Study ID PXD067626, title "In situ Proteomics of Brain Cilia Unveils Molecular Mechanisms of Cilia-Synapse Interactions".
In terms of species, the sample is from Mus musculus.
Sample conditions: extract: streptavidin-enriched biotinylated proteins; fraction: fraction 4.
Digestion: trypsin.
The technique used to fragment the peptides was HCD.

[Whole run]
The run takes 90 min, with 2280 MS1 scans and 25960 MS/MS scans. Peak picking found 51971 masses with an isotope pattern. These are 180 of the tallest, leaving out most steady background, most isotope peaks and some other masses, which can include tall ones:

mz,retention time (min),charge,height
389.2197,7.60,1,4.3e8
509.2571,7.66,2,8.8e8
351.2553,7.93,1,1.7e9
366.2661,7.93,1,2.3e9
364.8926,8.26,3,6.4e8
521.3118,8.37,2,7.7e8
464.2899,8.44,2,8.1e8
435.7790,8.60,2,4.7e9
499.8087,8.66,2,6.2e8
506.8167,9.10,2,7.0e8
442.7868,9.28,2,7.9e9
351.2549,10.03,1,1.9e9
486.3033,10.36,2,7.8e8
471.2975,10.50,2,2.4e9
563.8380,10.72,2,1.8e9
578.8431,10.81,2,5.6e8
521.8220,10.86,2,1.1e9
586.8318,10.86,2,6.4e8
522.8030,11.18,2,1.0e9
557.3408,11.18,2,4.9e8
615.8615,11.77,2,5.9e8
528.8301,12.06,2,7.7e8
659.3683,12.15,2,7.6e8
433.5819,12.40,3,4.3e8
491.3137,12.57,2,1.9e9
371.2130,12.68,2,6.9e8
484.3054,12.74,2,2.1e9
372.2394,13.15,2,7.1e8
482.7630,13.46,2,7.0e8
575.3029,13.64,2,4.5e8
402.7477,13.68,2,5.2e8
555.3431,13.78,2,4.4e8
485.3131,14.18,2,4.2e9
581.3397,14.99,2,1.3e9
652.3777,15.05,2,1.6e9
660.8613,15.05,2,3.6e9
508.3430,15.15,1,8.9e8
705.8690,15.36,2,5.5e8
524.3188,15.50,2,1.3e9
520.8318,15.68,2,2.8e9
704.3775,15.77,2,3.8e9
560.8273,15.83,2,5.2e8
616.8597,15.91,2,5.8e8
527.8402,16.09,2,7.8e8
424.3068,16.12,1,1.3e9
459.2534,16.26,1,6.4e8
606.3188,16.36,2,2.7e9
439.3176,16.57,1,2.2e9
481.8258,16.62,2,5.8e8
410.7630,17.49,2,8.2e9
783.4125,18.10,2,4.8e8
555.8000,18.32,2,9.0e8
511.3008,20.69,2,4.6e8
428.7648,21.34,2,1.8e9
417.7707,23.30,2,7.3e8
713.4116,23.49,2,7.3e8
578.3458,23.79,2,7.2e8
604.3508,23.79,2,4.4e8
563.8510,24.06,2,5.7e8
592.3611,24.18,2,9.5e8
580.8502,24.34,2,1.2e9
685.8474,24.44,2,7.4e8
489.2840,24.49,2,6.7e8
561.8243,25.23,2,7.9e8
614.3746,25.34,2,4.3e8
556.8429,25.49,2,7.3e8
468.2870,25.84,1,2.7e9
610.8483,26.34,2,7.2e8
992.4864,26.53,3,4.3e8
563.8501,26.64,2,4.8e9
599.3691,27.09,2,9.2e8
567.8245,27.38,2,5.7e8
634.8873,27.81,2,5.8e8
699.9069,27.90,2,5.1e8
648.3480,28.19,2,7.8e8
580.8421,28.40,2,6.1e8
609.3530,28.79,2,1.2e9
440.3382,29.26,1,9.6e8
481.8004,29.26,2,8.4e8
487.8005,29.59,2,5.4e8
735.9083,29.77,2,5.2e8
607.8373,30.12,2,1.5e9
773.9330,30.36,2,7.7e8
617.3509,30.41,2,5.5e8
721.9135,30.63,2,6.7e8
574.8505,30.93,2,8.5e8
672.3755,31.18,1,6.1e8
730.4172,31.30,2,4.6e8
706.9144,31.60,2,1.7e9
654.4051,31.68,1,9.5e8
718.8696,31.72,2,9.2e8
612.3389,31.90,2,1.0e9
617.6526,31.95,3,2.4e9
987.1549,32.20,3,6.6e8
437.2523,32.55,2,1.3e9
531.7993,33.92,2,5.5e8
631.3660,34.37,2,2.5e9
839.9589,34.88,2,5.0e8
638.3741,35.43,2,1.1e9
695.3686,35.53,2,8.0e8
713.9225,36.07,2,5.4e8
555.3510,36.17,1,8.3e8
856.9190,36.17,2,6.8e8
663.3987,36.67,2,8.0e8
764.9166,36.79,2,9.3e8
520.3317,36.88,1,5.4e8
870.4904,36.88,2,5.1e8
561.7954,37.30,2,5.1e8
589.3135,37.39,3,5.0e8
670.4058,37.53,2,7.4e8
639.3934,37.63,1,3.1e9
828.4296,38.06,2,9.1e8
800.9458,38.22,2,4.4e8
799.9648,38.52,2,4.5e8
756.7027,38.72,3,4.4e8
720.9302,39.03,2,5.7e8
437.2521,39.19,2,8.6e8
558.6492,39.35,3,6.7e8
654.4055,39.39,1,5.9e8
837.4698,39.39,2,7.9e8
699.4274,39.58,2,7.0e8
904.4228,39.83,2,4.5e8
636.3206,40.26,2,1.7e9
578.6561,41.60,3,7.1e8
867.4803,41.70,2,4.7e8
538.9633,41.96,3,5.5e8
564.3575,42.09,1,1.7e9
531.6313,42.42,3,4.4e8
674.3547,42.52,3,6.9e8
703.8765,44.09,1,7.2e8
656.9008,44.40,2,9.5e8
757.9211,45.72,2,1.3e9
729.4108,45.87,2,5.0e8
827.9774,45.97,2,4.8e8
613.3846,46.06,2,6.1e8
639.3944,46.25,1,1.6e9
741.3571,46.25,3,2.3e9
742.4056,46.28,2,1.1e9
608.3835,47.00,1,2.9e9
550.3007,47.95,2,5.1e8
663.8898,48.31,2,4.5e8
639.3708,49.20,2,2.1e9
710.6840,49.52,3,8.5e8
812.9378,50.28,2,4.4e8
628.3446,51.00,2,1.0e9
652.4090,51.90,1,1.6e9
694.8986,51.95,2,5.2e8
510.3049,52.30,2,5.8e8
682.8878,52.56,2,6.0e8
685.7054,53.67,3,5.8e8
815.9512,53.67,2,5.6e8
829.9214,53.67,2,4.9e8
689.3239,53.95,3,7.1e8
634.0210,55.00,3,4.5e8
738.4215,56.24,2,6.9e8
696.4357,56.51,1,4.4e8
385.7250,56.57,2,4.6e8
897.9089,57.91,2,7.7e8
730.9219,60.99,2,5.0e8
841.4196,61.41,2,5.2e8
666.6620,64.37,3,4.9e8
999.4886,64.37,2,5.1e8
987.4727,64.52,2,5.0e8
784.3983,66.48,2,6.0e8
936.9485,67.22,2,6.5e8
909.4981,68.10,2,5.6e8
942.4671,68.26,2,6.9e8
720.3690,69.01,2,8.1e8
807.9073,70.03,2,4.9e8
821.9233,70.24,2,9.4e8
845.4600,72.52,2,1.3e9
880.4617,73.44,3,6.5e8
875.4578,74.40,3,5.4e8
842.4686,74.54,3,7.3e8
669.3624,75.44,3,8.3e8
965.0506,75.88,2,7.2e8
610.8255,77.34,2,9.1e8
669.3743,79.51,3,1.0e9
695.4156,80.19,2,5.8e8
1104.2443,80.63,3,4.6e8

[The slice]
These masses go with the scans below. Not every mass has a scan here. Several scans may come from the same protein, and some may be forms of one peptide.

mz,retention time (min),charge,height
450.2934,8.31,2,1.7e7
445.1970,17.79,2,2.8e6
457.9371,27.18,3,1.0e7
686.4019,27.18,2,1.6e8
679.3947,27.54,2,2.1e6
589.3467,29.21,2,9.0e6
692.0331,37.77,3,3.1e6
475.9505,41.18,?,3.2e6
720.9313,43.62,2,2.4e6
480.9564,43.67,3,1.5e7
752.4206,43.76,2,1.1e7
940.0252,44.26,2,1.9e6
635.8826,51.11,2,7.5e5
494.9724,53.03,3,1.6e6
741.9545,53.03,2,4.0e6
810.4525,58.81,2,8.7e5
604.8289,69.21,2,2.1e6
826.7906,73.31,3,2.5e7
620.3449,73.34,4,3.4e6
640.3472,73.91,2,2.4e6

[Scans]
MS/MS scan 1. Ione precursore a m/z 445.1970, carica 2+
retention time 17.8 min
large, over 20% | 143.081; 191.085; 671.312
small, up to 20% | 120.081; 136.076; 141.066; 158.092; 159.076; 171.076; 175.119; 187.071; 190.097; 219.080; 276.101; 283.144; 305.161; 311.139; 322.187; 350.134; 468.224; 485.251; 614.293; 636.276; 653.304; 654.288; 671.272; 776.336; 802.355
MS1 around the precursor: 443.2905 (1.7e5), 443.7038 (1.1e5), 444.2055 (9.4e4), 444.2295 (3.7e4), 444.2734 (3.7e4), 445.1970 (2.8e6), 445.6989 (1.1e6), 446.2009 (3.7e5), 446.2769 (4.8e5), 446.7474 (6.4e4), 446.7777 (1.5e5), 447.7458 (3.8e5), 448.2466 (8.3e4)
Peptide call: no confident match

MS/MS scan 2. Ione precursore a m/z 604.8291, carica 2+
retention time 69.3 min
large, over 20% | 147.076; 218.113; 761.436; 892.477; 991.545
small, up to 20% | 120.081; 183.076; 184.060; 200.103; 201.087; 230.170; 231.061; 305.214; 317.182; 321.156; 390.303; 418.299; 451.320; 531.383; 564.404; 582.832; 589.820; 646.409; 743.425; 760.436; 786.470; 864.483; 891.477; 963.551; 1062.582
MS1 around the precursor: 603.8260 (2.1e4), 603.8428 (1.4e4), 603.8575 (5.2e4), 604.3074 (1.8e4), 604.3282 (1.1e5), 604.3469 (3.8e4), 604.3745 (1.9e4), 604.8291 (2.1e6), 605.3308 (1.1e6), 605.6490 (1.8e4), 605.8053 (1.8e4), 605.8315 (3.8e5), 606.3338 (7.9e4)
Peptide call: [+304.2071]-LIDDMVAQ
Match confidence: 99%
Protein: Isocitrate dehydrogenase [NADP] cytoplasmic (Idh1, O88844) (or a close relative)
Fragment matches:
  147.076 y1
  200.103 y2-H2O
  201.087 y2-NH3
  218.113 y2
  231.061 internal-DD
  305.214 cleaved tag
  317.182 y3
  390.303 a1
  418.299 b1
  531.383 b2
  646.409 b3
  743.425 b4-H2O
  761.436 b4
  864.483 a5
  892.477 b5
  963.551 a6
  991.545 b6
  1062.582 b7

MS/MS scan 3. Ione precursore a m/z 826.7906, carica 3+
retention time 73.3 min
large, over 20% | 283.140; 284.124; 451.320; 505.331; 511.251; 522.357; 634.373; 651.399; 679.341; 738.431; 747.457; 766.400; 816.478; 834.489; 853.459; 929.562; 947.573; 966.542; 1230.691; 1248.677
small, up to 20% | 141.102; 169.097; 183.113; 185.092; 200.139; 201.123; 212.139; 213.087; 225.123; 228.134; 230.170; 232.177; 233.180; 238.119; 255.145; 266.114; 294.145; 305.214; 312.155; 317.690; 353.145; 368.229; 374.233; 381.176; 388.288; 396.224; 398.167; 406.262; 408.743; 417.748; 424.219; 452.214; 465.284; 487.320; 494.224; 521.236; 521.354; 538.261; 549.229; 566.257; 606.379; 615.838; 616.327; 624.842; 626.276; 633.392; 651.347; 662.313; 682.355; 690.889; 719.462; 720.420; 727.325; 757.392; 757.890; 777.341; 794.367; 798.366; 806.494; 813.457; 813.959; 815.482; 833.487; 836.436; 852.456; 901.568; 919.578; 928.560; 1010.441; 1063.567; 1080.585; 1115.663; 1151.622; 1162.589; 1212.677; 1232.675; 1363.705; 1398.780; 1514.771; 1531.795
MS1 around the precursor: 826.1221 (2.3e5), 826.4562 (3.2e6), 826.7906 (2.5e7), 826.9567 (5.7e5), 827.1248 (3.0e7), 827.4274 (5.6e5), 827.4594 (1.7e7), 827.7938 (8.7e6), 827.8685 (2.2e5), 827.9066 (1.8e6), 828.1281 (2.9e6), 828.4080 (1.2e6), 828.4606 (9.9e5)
Peptide call: [+304.2071]-TVELSIPADPANLDSEAK[+304.2071]
Match confidence: 99%
Protein: Acetyl-CoA carboxylase 1 (Acaca, Q5SWU9)
Fragment matches:
  141.102 internal-PA-CO
  169.097 internal-PA
  183.113 internal-LS-H2O
  185.092 internal-DP-CO
  200.139 internal-NL-CO
  201.123 internal-LS
  213.087 internal-DP
  228.134 internal-NL
  283.140 internal-PAN
  284.124 internal-PAD
  305.214 cleaved tag
  317.690 y3-NH3++
  381.176 internal-PADP
  396.224 internal-PANL
  398.167 internal-DPAN
  406.262 b1
  451.320 y1
  452.214 internal-PADPA
  487.320 b2-H2O
  505.331 b2
  511.251 internal-PANLD
  522.357 y2
  566.257 internal-PADPAN
  606.379 a3
  615.838 y9-H2O++
  616.327 y9-NH3++
  624.842 y9++
  633.392 y3-H2O
  634.373 b3
  651.399 y3
  682.355 y10++
  719.462 a4
  720.420 y4-H2O
  738.431 y4
  747.457 b4
  757.392 y12-H2O++
  757.890 y12-NH3++
  766.400 y12++
  806.494 a5
  816.478 b5-H2O
  834.489 b5
  836.436 y5-NH3
  853.459 y5
  919.578 a6
  929.562 b6-H2O
  947.573 b6
  966.542 y6
  1063.567 y7-NH3
  1080.585 y7
  1115.663 b8
  1151.622 y8
  1212.677 b9-H2O
  1230.691 b9
  1248.677 y9
  1363.705 y10
  1398.780 b11
  1514.771 y12-NH3
  1531.795 y12

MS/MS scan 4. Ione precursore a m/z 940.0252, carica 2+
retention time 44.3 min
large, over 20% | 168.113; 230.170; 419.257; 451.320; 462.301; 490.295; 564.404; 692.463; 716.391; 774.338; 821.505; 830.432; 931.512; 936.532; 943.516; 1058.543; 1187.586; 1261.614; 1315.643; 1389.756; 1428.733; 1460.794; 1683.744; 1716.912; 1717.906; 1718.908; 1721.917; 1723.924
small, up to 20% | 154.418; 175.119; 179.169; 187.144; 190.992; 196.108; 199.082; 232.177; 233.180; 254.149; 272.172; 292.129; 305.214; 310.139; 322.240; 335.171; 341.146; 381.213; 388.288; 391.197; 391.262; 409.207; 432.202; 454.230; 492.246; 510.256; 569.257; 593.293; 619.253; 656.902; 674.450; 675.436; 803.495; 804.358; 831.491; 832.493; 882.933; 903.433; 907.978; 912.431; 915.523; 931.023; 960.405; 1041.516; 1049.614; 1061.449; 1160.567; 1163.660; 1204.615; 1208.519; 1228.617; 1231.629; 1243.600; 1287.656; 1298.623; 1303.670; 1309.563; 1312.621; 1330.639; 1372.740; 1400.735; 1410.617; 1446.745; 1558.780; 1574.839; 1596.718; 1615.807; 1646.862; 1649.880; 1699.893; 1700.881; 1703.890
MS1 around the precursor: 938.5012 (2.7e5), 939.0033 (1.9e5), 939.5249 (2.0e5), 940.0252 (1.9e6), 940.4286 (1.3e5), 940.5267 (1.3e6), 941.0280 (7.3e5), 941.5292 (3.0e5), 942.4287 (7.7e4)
Peptide call: [+304.2071]-NAPENLDEQIK[+304.2071]
Match confidence: 99%
Protein: Complex I assembly factor ACAD9, mitochondrial (Acad9, Q8JZN5)
Fragment matches:
  305.214 cleaved tag
  341.146 internal-PEN
  391.262 a1
  419.257 b1
  451.320 y1
  454.230 internal-PENL
  462.301 a2
  490.295 b2
  564.404 y2
  569.257 internal-PENLD
  674.450 y3-H2O
  675.436 y3-NH3
  692.463 y3
  716.391 b4
  803.495 y4-H2O
  821.505 y4
  830.432 b5
  915.523 a6
  931.023 precursor-H2O++
  931.512 precursor-NH3++
  936.532 y5
  943.516 b6
  1041.516 b7-NH3
  1049.614 y6
  1058.543 b7
  1163.660 y7
  1187.586 b8
  1287.656 a9
  1298.623 b9-NH3
  1315.643 b9
  1372.740 y9-NH3
  1389.756 y9
  1400.735 a10
  1428.733 b10
  1460.794 y10

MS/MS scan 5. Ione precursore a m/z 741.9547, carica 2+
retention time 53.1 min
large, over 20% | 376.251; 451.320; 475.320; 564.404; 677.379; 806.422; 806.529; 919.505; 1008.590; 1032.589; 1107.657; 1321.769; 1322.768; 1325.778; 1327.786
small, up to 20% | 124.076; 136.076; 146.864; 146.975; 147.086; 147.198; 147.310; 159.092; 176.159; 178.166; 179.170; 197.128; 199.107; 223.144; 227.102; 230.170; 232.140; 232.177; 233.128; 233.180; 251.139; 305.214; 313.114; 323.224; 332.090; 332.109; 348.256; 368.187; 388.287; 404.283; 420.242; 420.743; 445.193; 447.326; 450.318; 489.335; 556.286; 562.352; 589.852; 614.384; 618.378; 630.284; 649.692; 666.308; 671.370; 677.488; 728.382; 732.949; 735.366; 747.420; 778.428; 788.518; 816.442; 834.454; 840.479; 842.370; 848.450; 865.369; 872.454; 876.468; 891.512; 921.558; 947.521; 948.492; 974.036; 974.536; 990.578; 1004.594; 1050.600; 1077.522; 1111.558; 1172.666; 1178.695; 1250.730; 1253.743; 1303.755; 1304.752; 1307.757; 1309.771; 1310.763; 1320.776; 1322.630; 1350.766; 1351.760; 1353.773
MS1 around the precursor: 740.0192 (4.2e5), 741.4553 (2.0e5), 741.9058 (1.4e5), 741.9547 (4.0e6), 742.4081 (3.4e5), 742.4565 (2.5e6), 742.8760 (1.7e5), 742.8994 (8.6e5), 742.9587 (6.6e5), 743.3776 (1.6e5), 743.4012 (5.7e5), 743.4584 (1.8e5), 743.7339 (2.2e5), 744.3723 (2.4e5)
Peptide call: [+304.2071]-AVSDELIK[+304.2071]
Match confidence: 99%
Protein: Translation initiation factor eIF2B subunit alpha (Eif2b1, Q99LC8)
Fragment matches:
  305.214 cleaved tag
  332.109 internal-SDE
  348.256 a1
  376.251 b1
  445.193 internal-SDEL
  447.326 a2
  451.320 y1
  475.320 b2
  562.352 b3
  564.404 y2
  677.379 b4
  677.488 y3
  732.949 precursor-H2O++
  778.428 a5
  788.518 y4-H2O
  806.422 b5
  806.529 y4
  891.512 a6
  919.505 b6
  921.558 y5
  990.578 y6-H2O
  1004.594 a7
  1008.590 y6
  1032.589 b7
  1107.657 y7

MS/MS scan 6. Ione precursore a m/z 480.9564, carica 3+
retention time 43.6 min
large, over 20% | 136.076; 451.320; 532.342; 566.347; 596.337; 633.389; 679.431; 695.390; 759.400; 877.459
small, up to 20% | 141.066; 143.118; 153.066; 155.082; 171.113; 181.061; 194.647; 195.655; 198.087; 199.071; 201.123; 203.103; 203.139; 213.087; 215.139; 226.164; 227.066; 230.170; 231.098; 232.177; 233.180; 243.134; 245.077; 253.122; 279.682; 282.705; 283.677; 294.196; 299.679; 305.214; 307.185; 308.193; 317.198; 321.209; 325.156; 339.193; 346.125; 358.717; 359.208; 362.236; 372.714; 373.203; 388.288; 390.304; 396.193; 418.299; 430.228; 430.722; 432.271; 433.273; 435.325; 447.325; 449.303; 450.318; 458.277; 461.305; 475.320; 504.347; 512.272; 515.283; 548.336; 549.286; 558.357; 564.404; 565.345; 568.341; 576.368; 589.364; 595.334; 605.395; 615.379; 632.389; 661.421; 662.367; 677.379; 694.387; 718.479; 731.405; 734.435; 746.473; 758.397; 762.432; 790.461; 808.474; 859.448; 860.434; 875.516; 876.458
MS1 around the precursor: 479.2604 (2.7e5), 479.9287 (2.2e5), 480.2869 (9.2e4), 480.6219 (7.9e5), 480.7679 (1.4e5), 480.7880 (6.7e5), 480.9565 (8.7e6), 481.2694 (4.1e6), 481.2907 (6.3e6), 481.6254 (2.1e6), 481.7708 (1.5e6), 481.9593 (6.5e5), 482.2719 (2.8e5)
Peptide call: [+304.2071]-GITGIEDK[+304.2071]
Match confidence: 90%
Fragment matches:
  143.118 internal-GI-CO
  171.113 internal-GI
  215.139 internal-IT
  226.164 y1++
  227.066 internal-ED-H2O
  243.134 internal-IE
  245.077 internal-ED
  283.677 y2++
  305.214 cleaved tag
  339.193 y3-H2O++
  362.236 b1
  447.325 a2
  451.320 y1
  475.320 b2
  548.336 y2-H2O
  558.357 b3-H2O
  566.347 y2
  576.368 b3
  605.395 a4
  615.379 b4-H2O
  633.389 b4
  677.379 y3-H2O
  695.390 y3
  718.479 a5
  746.473 b5
  790.461 y4-H2O
  808.474 y4
  875.516 b6

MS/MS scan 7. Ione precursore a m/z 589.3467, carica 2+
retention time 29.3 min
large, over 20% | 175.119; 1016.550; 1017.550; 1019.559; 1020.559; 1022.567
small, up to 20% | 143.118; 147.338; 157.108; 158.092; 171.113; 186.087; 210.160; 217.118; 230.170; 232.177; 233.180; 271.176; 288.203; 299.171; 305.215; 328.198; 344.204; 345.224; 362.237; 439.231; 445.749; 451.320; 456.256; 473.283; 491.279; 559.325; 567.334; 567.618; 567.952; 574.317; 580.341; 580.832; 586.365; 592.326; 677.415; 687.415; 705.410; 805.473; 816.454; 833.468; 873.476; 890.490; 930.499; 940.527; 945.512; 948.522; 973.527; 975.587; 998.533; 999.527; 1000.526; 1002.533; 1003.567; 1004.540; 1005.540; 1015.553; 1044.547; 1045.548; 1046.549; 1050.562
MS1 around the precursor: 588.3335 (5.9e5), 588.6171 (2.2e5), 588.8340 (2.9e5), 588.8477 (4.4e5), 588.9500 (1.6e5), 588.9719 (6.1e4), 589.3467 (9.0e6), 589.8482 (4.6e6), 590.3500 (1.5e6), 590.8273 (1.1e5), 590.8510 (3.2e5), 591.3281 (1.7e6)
Peptide call: [+304.2071]-GETLQGLR
Match confidence: 99%
Protein: Translation initiation factor eIF2B subunit alpha (Eif2b1, Q99LC8)
Fragment matches:
  157.108 y1-H2O
  158.092 y1-NH3
  175.119 y1
  271.176 y2-NH3
  288.203 y2
  299.171 internal-LQG
  305.215 cleaved tag
  328.198 y3-NH3
  345.224 y3
  362.237 b1
  456.256 y4-NH3
  473.283 y4
  491.279 b2
  574.317 b3-H2O
  580.341 precursor-H2O++
  580.832 precursor-NH3++
  586.365 y5
  592.326 b3
  677.415 a4
  687.415 y6
  705.410 b4
  805.473 a5
  816.454 y7
  833.468 b5
  890.490 b6
  1003.567 b7

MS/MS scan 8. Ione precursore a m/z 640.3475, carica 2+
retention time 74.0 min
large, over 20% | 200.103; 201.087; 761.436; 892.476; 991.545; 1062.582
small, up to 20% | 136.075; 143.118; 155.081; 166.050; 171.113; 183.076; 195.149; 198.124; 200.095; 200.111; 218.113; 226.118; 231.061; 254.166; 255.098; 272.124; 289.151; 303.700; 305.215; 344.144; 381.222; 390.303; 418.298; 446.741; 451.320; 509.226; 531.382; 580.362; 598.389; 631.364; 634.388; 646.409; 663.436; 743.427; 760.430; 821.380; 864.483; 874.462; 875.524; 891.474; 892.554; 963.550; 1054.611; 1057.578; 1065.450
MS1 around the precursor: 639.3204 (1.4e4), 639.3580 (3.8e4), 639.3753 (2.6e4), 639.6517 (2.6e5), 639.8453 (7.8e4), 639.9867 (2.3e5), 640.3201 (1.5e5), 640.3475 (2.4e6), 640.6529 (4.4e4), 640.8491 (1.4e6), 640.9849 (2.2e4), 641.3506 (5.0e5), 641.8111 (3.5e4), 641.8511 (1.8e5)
Relative to scan 2, the neutral mass is about 71.04 Da heavier. Recurring here: scan 2's b1, b2, b3, b4, b5, b6 and b7. Shifted by that mass: scan 2's y1 to 218.113 (y2 here), y2 to 289.151 (y3 here).
Peptide call: [+304.2071]-LIDDMVAQA
Match confidence: 99%
Protein: Isocitrate dehydrogenase [NADP] cytoplasmic (Idh1, O88844)
Fragment matches:
  143.118 internal-VA-CO
  171.113 internal-VA
  200.103 y2-H2O
  201.087 y2-NH3
  218.113 y2
  231.061 internal-DD
  272.124 y3-NH3
  289.151 y3
  305.215 cleaved tag
  344.144 internal-IDD
  390.303 a1
  418.298 b1
  531.382 b2
  646.409 b3
  743.427 b4-H2O
  761.436 b4
  864.483 a5
  874.462 b5-H2O
  892.476 b5
  963.550 a6
  991.545 b6
  1062.582 b7

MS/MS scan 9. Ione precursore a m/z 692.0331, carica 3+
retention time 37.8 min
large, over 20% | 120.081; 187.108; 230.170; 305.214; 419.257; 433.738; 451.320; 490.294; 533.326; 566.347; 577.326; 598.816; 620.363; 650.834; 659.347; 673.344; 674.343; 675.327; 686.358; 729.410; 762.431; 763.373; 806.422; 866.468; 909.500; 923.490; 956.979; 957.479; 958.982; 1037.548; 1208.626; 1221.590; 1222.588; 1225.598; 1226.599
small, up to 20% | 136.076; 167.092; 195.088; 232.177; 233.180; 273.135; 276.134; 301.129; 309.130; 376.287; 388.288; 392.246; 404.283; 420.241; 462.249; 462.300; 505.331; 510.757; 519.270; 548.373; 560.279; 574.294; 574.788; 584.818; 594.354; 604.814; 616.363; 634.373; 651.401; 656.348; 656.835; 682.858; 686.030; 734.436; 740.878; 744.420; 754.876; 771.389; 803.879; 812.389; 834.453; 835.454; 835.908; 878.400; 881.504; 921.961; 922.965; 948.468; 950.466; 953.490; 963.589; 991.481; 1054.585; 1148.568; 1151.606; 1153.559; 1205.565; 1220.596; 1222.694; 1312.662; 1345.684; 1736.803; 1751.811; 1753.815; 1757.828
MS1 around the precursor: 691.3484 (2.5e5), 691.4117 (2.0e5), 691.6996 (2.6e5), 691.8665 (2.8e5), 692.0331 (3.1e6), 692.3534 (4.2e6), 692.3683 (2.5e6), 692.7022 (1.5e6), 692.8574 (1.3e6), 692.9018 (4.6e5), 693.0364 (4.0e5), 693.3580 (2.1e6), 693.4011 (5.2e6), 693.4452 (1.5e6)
Peptide call: [+304.2071]-VETQFQNGHYDK[+304.2071]
Match confidence: 99%
Protein: Acetyl-CoA carboxylase 1 (Acaca, Q5SWU9)
Fragment matches:
  120.081 imm F
  136.076 imm Y
  167.092 internal-GH-CO
  195.088 internal-GH
  273.135 internal-HY-CO
  276.134 internal-QF
  301.129 internal-HY
  305.214 cleaved tag
  309.130 internal-NGH
  376.287 a1
  404.283 b1
  433.738 y4++
  451.320 y1
  462.249 y5++
  505.331 a2
  510.757 y6-NH3++
  519.270 y6++
  533.326 b2
  566.347 y2
  574.294 y7-H2O++
  574.788 y7-NH3++
  616.363 b3-H2O
  634.373 b3
  656.835 y8++
  673.344 b9++
  686.030 precursor-H2O+++
  686.358 precursor-NH3+++
  729.410 y3
  734.436 a4
  744.420 b4-H2O
  754.876 b10++
  762.431 b4
  771.389 y10++
  803.879 b11-NH3++
  812.389 b11++
  835.908 y11++
  866.468 y4
  881.504 a5
  909.500 b5
  923.490 y5
  1037.548 precursor++
  1148.568 y7-NH3
  1151.606 b7
  1208.626 b8
  1312.662 y8
  1345.684 b9

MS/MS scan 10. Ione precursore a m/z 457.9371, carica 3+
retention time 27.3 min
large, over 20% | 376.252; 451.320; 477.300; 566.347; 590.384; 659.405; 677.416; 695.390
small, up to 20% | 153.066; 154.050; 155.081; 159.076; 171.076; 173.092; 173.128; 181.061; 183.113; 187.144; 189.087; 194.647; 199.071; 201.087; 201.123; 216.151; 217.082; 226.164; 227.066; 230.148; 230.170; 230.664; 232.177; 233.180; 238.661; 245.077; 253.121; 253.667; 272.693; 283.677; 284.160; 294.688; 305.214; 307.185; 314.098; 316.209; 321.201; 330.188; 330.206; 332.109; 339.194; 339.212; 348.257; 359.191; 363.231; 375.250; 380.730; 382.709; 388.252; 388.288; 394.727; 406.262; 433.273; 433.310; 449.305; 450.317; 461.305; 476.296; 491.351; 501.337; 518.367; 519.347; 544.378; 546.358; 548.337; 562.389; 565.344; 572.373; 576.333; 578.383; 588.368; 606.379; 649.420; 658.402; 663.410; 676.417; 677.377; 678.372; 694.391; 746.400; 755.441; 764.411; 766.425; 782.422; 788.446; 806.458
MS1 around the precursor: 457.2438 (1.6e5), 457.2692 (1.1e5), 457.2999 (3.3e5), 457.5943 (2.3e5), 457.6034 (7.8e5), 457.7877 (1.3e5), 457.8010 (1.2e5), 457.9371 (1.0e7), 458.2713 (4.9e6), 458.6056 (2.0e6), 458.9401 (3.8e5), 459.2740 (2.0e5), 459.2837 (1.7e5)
Peptide call: [+304.2071]-ATLSEDK[+304.2071]
Match confidence: 98%
Protein: Complex I assembly factor ACAD9, mitochondrial (Acad9, Q8JZN5)
Fragment matches:
  173.128 internal-LS-CO
  183.113 internal-LS-H2O
  189.087 internal-SE-CO
  199.071 internal-SE-H2O
  201.123 internal-LS
  217.082 internal-SE
  226.164 y1++
  227.066 internal-ED-H2O
  245.077 internal-ED
  283.677 y2++
  305.214 cleaved tag
  314.098 internal-SED-H2O
  332.109 internal-SED
  339.194 y3-H2O++
  348.257 a1
  376.252 b1
  382.709 y4-H2O++
  433.310 y1-H2O
  449.305 a2
  451.320 y1
  477.300 b2
  548.337 y2-H2O
  562.389 a3
  566.347 y2
  572.373 b3-H2O
  590.384 b3
  649.420 a4
  659.405 b4-H2O
  677.377 y3-H2O
  677.416 b4
  695.390 y3
  764.411 y4-H2O
  782.422 y4
  788.446 b5-H2O
  806.458 b5

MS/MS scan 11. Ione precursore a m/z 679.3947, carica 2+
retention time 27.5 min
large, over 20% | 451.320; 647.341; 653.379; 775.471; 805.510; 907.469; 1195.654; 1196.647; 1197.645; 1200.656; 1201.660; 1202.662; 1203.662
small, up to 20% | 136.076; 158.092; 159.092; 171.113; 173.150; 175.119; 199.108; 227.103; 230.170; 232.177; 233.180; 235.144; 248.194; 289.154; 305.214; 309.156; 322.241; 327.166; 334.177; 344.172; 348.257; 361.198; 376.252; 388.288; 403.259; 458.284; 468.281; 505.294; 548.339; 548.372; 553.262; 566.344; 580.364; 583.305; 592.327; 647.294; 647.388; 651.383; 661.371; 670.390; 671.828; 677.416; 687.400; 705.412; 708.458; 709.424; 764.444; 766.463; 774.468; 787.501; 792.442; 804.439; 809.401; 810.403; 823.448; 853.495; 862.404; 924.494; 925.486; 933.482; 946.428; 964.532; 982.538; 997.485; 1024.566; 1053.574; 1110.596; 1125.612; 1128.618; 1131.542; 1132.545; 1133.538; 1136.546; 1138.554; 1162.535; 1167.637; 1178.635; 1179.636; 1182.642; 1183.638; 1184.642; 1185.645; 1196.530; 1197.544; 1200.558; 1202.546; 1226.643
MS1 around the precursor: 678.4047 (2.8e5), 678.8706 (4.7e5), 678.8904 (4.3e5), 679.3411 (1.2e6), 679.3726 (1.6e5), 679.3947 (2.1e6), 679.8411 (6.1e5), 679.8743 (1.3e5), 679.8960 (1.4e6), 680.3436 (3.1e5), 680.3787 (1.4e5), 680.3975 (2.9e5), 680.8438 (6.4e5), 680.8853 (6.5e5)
Peptide call: [+304.2071]-AESLSDK[+304.2071]
Match confidence: 99%
Protein: Citron Rho-interacting kinase (Cit, P49025)
Fragment matches:
  305.214 cleaved tag
  348.257 a1
  376.252 b1
  451.320 y1
  505.294 b2
  548.339 y2-H2O
  566.344 y2
  592.327 b3
  653.379 y3
  670.390 precursor-H2O++
  677.416 a4
  687.400 b4-H2O
  705.412 b4
  764.444 a5
  766.463 y4
  792.442 b5
  853.495 y5
  907.469 b6
  964.532 y6-H2O
  982.538 y6

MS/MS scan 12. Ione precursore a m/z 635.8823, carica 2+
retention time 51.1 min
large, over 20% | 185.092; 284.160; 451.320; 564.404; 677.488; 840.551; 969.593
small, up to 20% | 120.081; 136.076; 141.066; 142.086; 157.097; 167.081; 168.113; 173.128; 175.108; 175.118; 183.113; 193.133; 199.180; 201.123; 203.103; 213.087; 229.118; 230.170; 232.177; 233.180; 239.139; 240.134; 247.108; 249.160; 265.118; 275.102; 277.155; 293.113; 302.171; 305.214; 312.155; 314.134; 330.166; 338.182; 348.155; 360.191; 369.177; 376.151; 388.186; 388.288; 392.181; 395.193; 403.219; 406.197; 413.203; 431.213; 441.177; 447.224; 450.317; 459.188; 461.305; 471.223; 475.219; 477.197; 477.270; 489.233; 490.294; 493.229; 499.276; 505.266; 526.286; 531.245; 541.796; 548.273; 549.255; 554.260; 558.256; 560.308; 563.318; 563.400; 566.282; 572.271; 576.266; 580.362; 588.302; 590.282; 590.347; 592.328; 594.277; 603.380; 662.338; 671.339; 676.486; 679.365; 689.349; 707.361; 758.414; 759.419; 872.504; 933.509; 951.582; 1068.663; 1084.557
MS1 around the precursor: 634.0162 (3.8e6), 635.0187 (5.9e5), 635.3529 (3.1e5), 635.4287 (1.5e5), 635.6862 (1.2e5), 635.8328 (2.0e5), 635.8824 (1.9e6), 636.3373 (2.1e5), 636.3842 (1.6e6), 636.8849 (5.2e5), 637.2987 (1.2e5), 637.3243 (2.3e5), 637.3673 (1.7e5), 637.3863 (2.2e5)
Peptide call: TTVEYLIK[+304.2071]
Match confidence: 99%
Protein: Acetyl-CoA carboxylase 1 (Acaca, Q5SWU9)
Fragment matches:
  136.076 imm Y
  173.128 internal-TV-CO
  175.108 a2
  183.113 internal-TV-H2O
  185.092 b2-H2O
  201.123 internal-TV
  203.103 b2
  229.118 internal-VE
  249.160 internal-YL-CO
  265.118 internal-EY-CO
  275.102 internal-EY-H2O
  277.155 internal-YL
  284.160 b3-H2O
  293.113 internal-EY
  302.171 b3
  305.214 cleaved tag
  312.155 internal-TVE-H2O
  330.166 internal-TVE
  388.186 internal-EYL-H2O
  392.181 internal-VEY
  403.219 a4
  406.197 internal-EYL
  413.203 b4-H2O
  431.213 b4
  451.320 y1
  493.229 internal-TVEY
  505.266 internal-VEYL
  564.404 y2
  566.282 a5
  576.266 b5-H2O
  594.277 b5
  677.488 y3
  679.365 a6
  689.349 b6-H2O
  707.361 b6
  840.551 y4
  951.582 y5-H2O
  969.593 y5
  1068.663 y6

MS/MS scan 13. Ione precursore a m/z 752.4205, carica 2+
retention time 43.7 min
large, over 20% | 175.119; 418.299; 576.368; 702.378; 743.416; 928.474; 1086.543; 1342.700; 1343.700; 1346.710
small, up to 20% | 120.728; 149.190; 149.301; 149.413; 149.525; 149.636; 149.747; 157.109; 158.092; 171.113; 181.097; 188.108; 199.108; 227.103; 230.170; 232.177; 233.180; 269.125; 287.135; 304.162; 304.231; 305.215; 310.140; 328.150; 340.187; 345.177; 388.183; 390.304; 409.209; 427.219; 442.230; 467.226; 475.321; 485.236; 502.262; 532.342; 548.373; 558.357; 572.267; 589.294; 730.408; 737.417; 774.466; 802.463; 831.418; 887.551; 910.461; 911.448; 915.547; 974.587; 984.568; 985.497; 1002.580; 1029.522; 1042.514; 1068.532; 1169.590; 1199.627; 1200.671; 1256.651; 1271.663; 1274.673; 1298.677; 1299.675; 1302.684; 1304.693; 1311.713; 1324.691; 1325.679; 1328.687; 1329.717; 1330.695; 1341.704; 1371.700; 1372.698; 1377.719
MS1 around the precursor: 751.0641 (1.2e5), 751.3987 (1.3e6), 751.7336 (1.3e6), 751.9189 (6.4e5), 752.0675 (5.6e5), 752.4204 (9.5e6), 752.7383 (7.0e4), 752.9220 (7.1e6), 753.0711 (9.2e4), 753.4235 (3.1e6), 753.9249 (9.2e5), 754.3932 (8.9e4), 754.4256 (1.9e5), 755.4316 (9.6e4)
Peptide call: [+304.2071]-LGTPELSPTER
Match confidence: 99%
Protein: Acetyl-CoA carboxylase 1 (Acaca, Q5SWU9)
Fragment matches:
  157.109 y1-H2O
  158.092 y1-NH3
  171.113 internal-TP-CO
  175.119 y1
  181.097 internal-TP-H2O
  199.108 internal-TP
  227.103 internal-PE
  287.135 y2-NH3
  304.162 y2
  305.215 cleaved tag
  310.140 internal-TPE-H2O
  328.150 internal-TPE
  340.187 internal-PEL
  388.183 y3-NH3
  390.304 a1
  418.299 b1
  427.219 internal-PELS
  475.321 b2
  485.236 y4-NH3
  502.262 y4
  548.373 a3
  558.357 b3-H2O
  572.267 y5-NH3
  576.368 b3
  589.294 y5
  702.378 y6
  743.416 precursor-H2O++
  774.466 a5
  802.463 b5
  831.418 y7
  887.551 a6
  910.461 y8-H2O
  911.448 y8-NH3
  915.547 b6
  928.474 y8
  974.587 a7
  984.568 b7-H2O
  1002.580 b7
  1029.522 y9
  1068.532 y10-H2O
  1086.543 y10
  1200.671 b9
  1311.713 b10-H2O
  1329.717 b10

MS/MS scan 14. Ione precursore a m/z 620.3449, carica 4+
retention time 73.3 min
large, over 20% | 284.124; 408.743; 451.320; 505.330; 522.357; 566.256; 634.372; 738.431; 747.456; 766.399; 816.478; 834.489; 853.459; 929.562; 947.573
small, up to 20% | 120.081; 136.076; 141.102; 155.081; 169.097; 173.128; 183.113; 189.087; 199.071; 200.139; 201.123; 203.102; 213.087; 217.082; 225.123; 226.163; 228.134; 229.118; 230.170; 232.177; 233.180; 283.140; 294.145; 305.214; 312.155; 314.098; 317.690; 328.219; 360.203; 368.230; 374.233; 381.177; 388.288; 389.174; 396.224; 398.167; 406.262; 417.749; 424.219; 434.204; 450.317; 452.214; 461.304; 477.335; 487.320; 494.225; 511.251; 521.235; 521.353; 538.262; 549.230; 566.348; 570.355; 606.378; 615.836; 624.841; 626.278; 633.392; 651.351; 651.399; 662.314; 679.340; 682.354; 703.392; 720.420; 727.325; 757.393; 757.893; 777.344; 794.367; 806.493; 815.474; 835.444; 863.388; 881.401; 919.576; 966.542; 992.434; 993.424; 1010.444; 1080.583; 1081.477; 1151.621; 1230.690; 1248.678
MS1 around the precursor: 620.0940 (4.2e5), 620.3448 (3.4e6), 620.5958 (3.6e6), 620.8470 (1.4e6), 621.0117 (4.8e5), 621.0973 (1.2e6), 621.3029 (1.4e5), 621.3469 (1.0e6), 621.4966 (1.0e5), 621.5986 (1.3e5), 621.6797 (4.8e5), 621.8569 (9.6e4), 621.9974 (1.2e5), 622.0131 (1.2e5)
Same neutral mass as scan 3, in a different charge state and at about the same time. Recurring here: scan 3's y5, y6, y7, y8, y9, y9++, y10++ and y12++.
Peptide call: [+304.2071]-TVELSIPADPANLDSEAK[+304.2071]
Match confidence: 99%
Protein: Acetyl-CoA carboxylase 1 (Acaca, Q5SWU9)
Fragment matches:
  141.102 internal-PA-CO
  169.097 internal-PA
  173.128 internal-LS-CO
  183.113 internal-LS-H2O
  189.087 internal-SE-CO
  199.071 internal-SE-H2O
  200.139 internal-NL-CO
  201.123 internal-LS
  213.087 internal-DP
  217.082 internal-SE
  226.163 y1++
  228.134 internal-NL
  229.118 internal-VE
  283.140 internal-PAN
  284.124 internal-PAD
  305.214 cleaved tag
  317.690 y3-NH3++
  381.177 internal-PADP
  396.224 internal-PANL
  398.167 internal-DPAN
  406.262 b1
  451.320 y1
  452.214 internal-PADPA
  477.335 a2
  487.320 b2-H2O
  505.330 b2
  511.251 internal-PANLD
  522.357 y2
  566.256 internal-PADPAN
  606.378 a3
  615.836 precursor-H2O++++
  624.841 y9++
  633.392 y3-H2O
  634.372 b3
  651.399 y3
  682.354 y10++
  720.420 y4-H2O
  738.431 y4
  747.456 b4
  757.393 y12-H2O++
  757.893 y12-NH3++
  766.399 y12++
  806.493 a5
  816.478 b5-H2O
  834.489 b5
  835.444 y5-H2O
  853.459 y5
  919.576 a6
  929.562 b6-H2O
  947.573 b6
  966.542 y6
  1080.583 y7
  1151.621 y8
  1230.690 b9
  1248.678 y9

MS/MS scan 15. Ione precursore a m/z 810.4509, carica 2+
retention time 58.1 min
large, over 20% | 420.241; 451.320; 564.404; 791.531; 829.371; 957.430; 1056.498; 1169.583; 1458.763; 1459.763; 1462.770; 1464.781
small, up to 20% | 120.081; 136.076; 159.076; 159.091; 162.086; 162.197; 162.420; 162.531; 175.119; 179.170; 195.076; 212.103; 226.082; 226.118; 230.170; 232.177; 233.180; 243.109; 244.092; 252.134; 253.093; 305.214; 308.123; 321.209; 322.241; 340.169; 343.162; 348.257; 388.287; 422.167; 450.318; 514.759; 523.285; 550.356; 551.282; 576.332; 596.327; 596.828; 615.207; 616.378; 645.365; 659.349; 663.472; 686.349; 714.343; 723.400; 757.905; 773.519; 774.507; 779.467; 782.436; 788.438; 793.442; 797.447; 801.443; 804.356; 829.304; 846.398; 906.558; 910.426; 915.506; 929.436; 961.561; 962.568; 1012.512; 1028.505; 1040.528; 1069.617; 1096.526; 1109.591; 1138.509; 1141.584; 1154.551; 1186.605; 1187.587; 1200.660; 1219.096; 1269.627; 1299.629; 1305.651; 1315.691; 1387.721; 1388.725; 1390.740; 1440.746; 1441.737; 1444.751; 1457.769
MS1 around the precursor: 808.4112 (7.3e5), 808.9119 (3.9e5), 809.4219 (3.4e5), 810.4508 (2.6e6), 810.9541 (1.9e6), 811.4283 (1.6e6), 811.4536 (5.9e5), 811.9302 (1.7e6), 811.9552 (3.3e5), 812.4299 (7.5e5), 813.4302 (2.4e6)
Peptide call: [+304.2071]-DMYDQVLK[+304.2071]
Match confidence: 99%
Protein: Acetyl-CoA carboxylase 1 (Acaca, Q5SWU9)
Fragment matches:
  136.076 imm Y
  244.092 internal-DQ
  305.214 cleaved tag
  343.162 internal-DQV
  420.241 b1
  451.320 y1
  523.285 a2
  551.282 b2
  564.404 y2
  663.472 y3
  686.349 a3
  714.343 b3
  773.519 y4-H2O
  774.507 y4-NH3
  791.531 y4
  801.443 precursor-H2O++
  829.371 b4
  906.558 y5
  929.436 a5
  957.430 b5
  1028.505 a6
  1056.498 b6
  1069.617 y6
  1141.584 a7
  1169.583 b7
  1200.660 y7

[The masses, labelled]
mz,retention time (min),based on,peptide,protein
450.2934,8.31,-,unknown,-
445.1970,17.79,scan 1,unknown,-
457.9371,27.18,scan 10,[+304.2071]-ATLSEDK[+304.2071],Acad9
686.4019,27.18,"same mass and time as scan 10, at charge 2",[+304.2071]-ATLSEDK[+304.2071],Acad9
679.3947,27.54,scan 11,[+304.2071]-AESLSDK[+304.2071],Cit
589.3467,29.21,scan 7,[+304.2071]-GETLQGLR,Eif2b1
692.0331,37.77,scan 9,[+304.2071]-VETQFQNGHYDK[+304.2071],Acaca
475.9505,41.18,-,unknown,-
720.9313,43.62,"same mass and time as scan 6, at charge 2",[+304.2071]-GITGIEDK[+304.2071],-
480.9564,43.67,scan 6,[+304.2071]-GITGIEDK[+304.2071],-
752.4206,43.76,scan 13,[+304.2071]-LGTPELSPTER,Acaca
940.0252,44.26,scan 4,[+304.2071]-NAPENLDEQIK[+304.2071],Acad9
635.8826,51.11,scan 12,TTVEYLIK[+304.2071],Acaca
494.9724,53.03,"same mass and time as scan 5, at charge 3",[+304.2071]-AVSDELIK[+304.2071],Eif2b1
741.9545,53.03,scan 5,[+304.2071]-AVSDELIK[+304.2071],Eif2b1
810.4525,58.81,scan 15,[+304.2071]-DMYDQVLK[+304.2071],Acaca
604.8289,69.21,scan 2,[+304.2071]-LIDDMVAQ,Idh1 (or a close relative)
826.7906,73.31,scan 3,[+304.2071]-TVELSIPADPANLDSEAK[+304.2071],Acaca
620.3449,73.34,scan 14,[+304.2071]-TVELSIPADPANLDSEAK[+304.2071],Acaca
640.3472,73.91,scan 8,[+304.2071]-LIDDMVAQA,Idh1

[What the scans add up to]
- Scans 2 and 8: 2 peptides of Isocitrate dehydrogenase [NADP] cytoplasmic (Idh1, O88844). These scans cover residues 250-258 of its 414 residues. 1 of the peptides could also come from a close relative.
- Scans 3, 9, 12, 13, 14 and 15: 5 peptides of Acetyl-CoA carboxylase 1 (Acaca, Q5SWU9). These scans cover residues 588-595, 996-1007, 1991-2008, 2054-2061 and 2150-2160 of its 2345 residues.
- Scans 4 and 10: 2 peptides of Complex I assembly factor ACAD9, mitochondrial (Acad9, Q8JZN5). These scans cover residues 200-206 and 593-603 of its 625 residues.
- Scans 5 and 7: 2 peptides of Translation initiation factor eIF2B subunit alpha (Eif2b1, Q99LC8). These scans cover residues 39-46 and 295-302 of its 305 residues.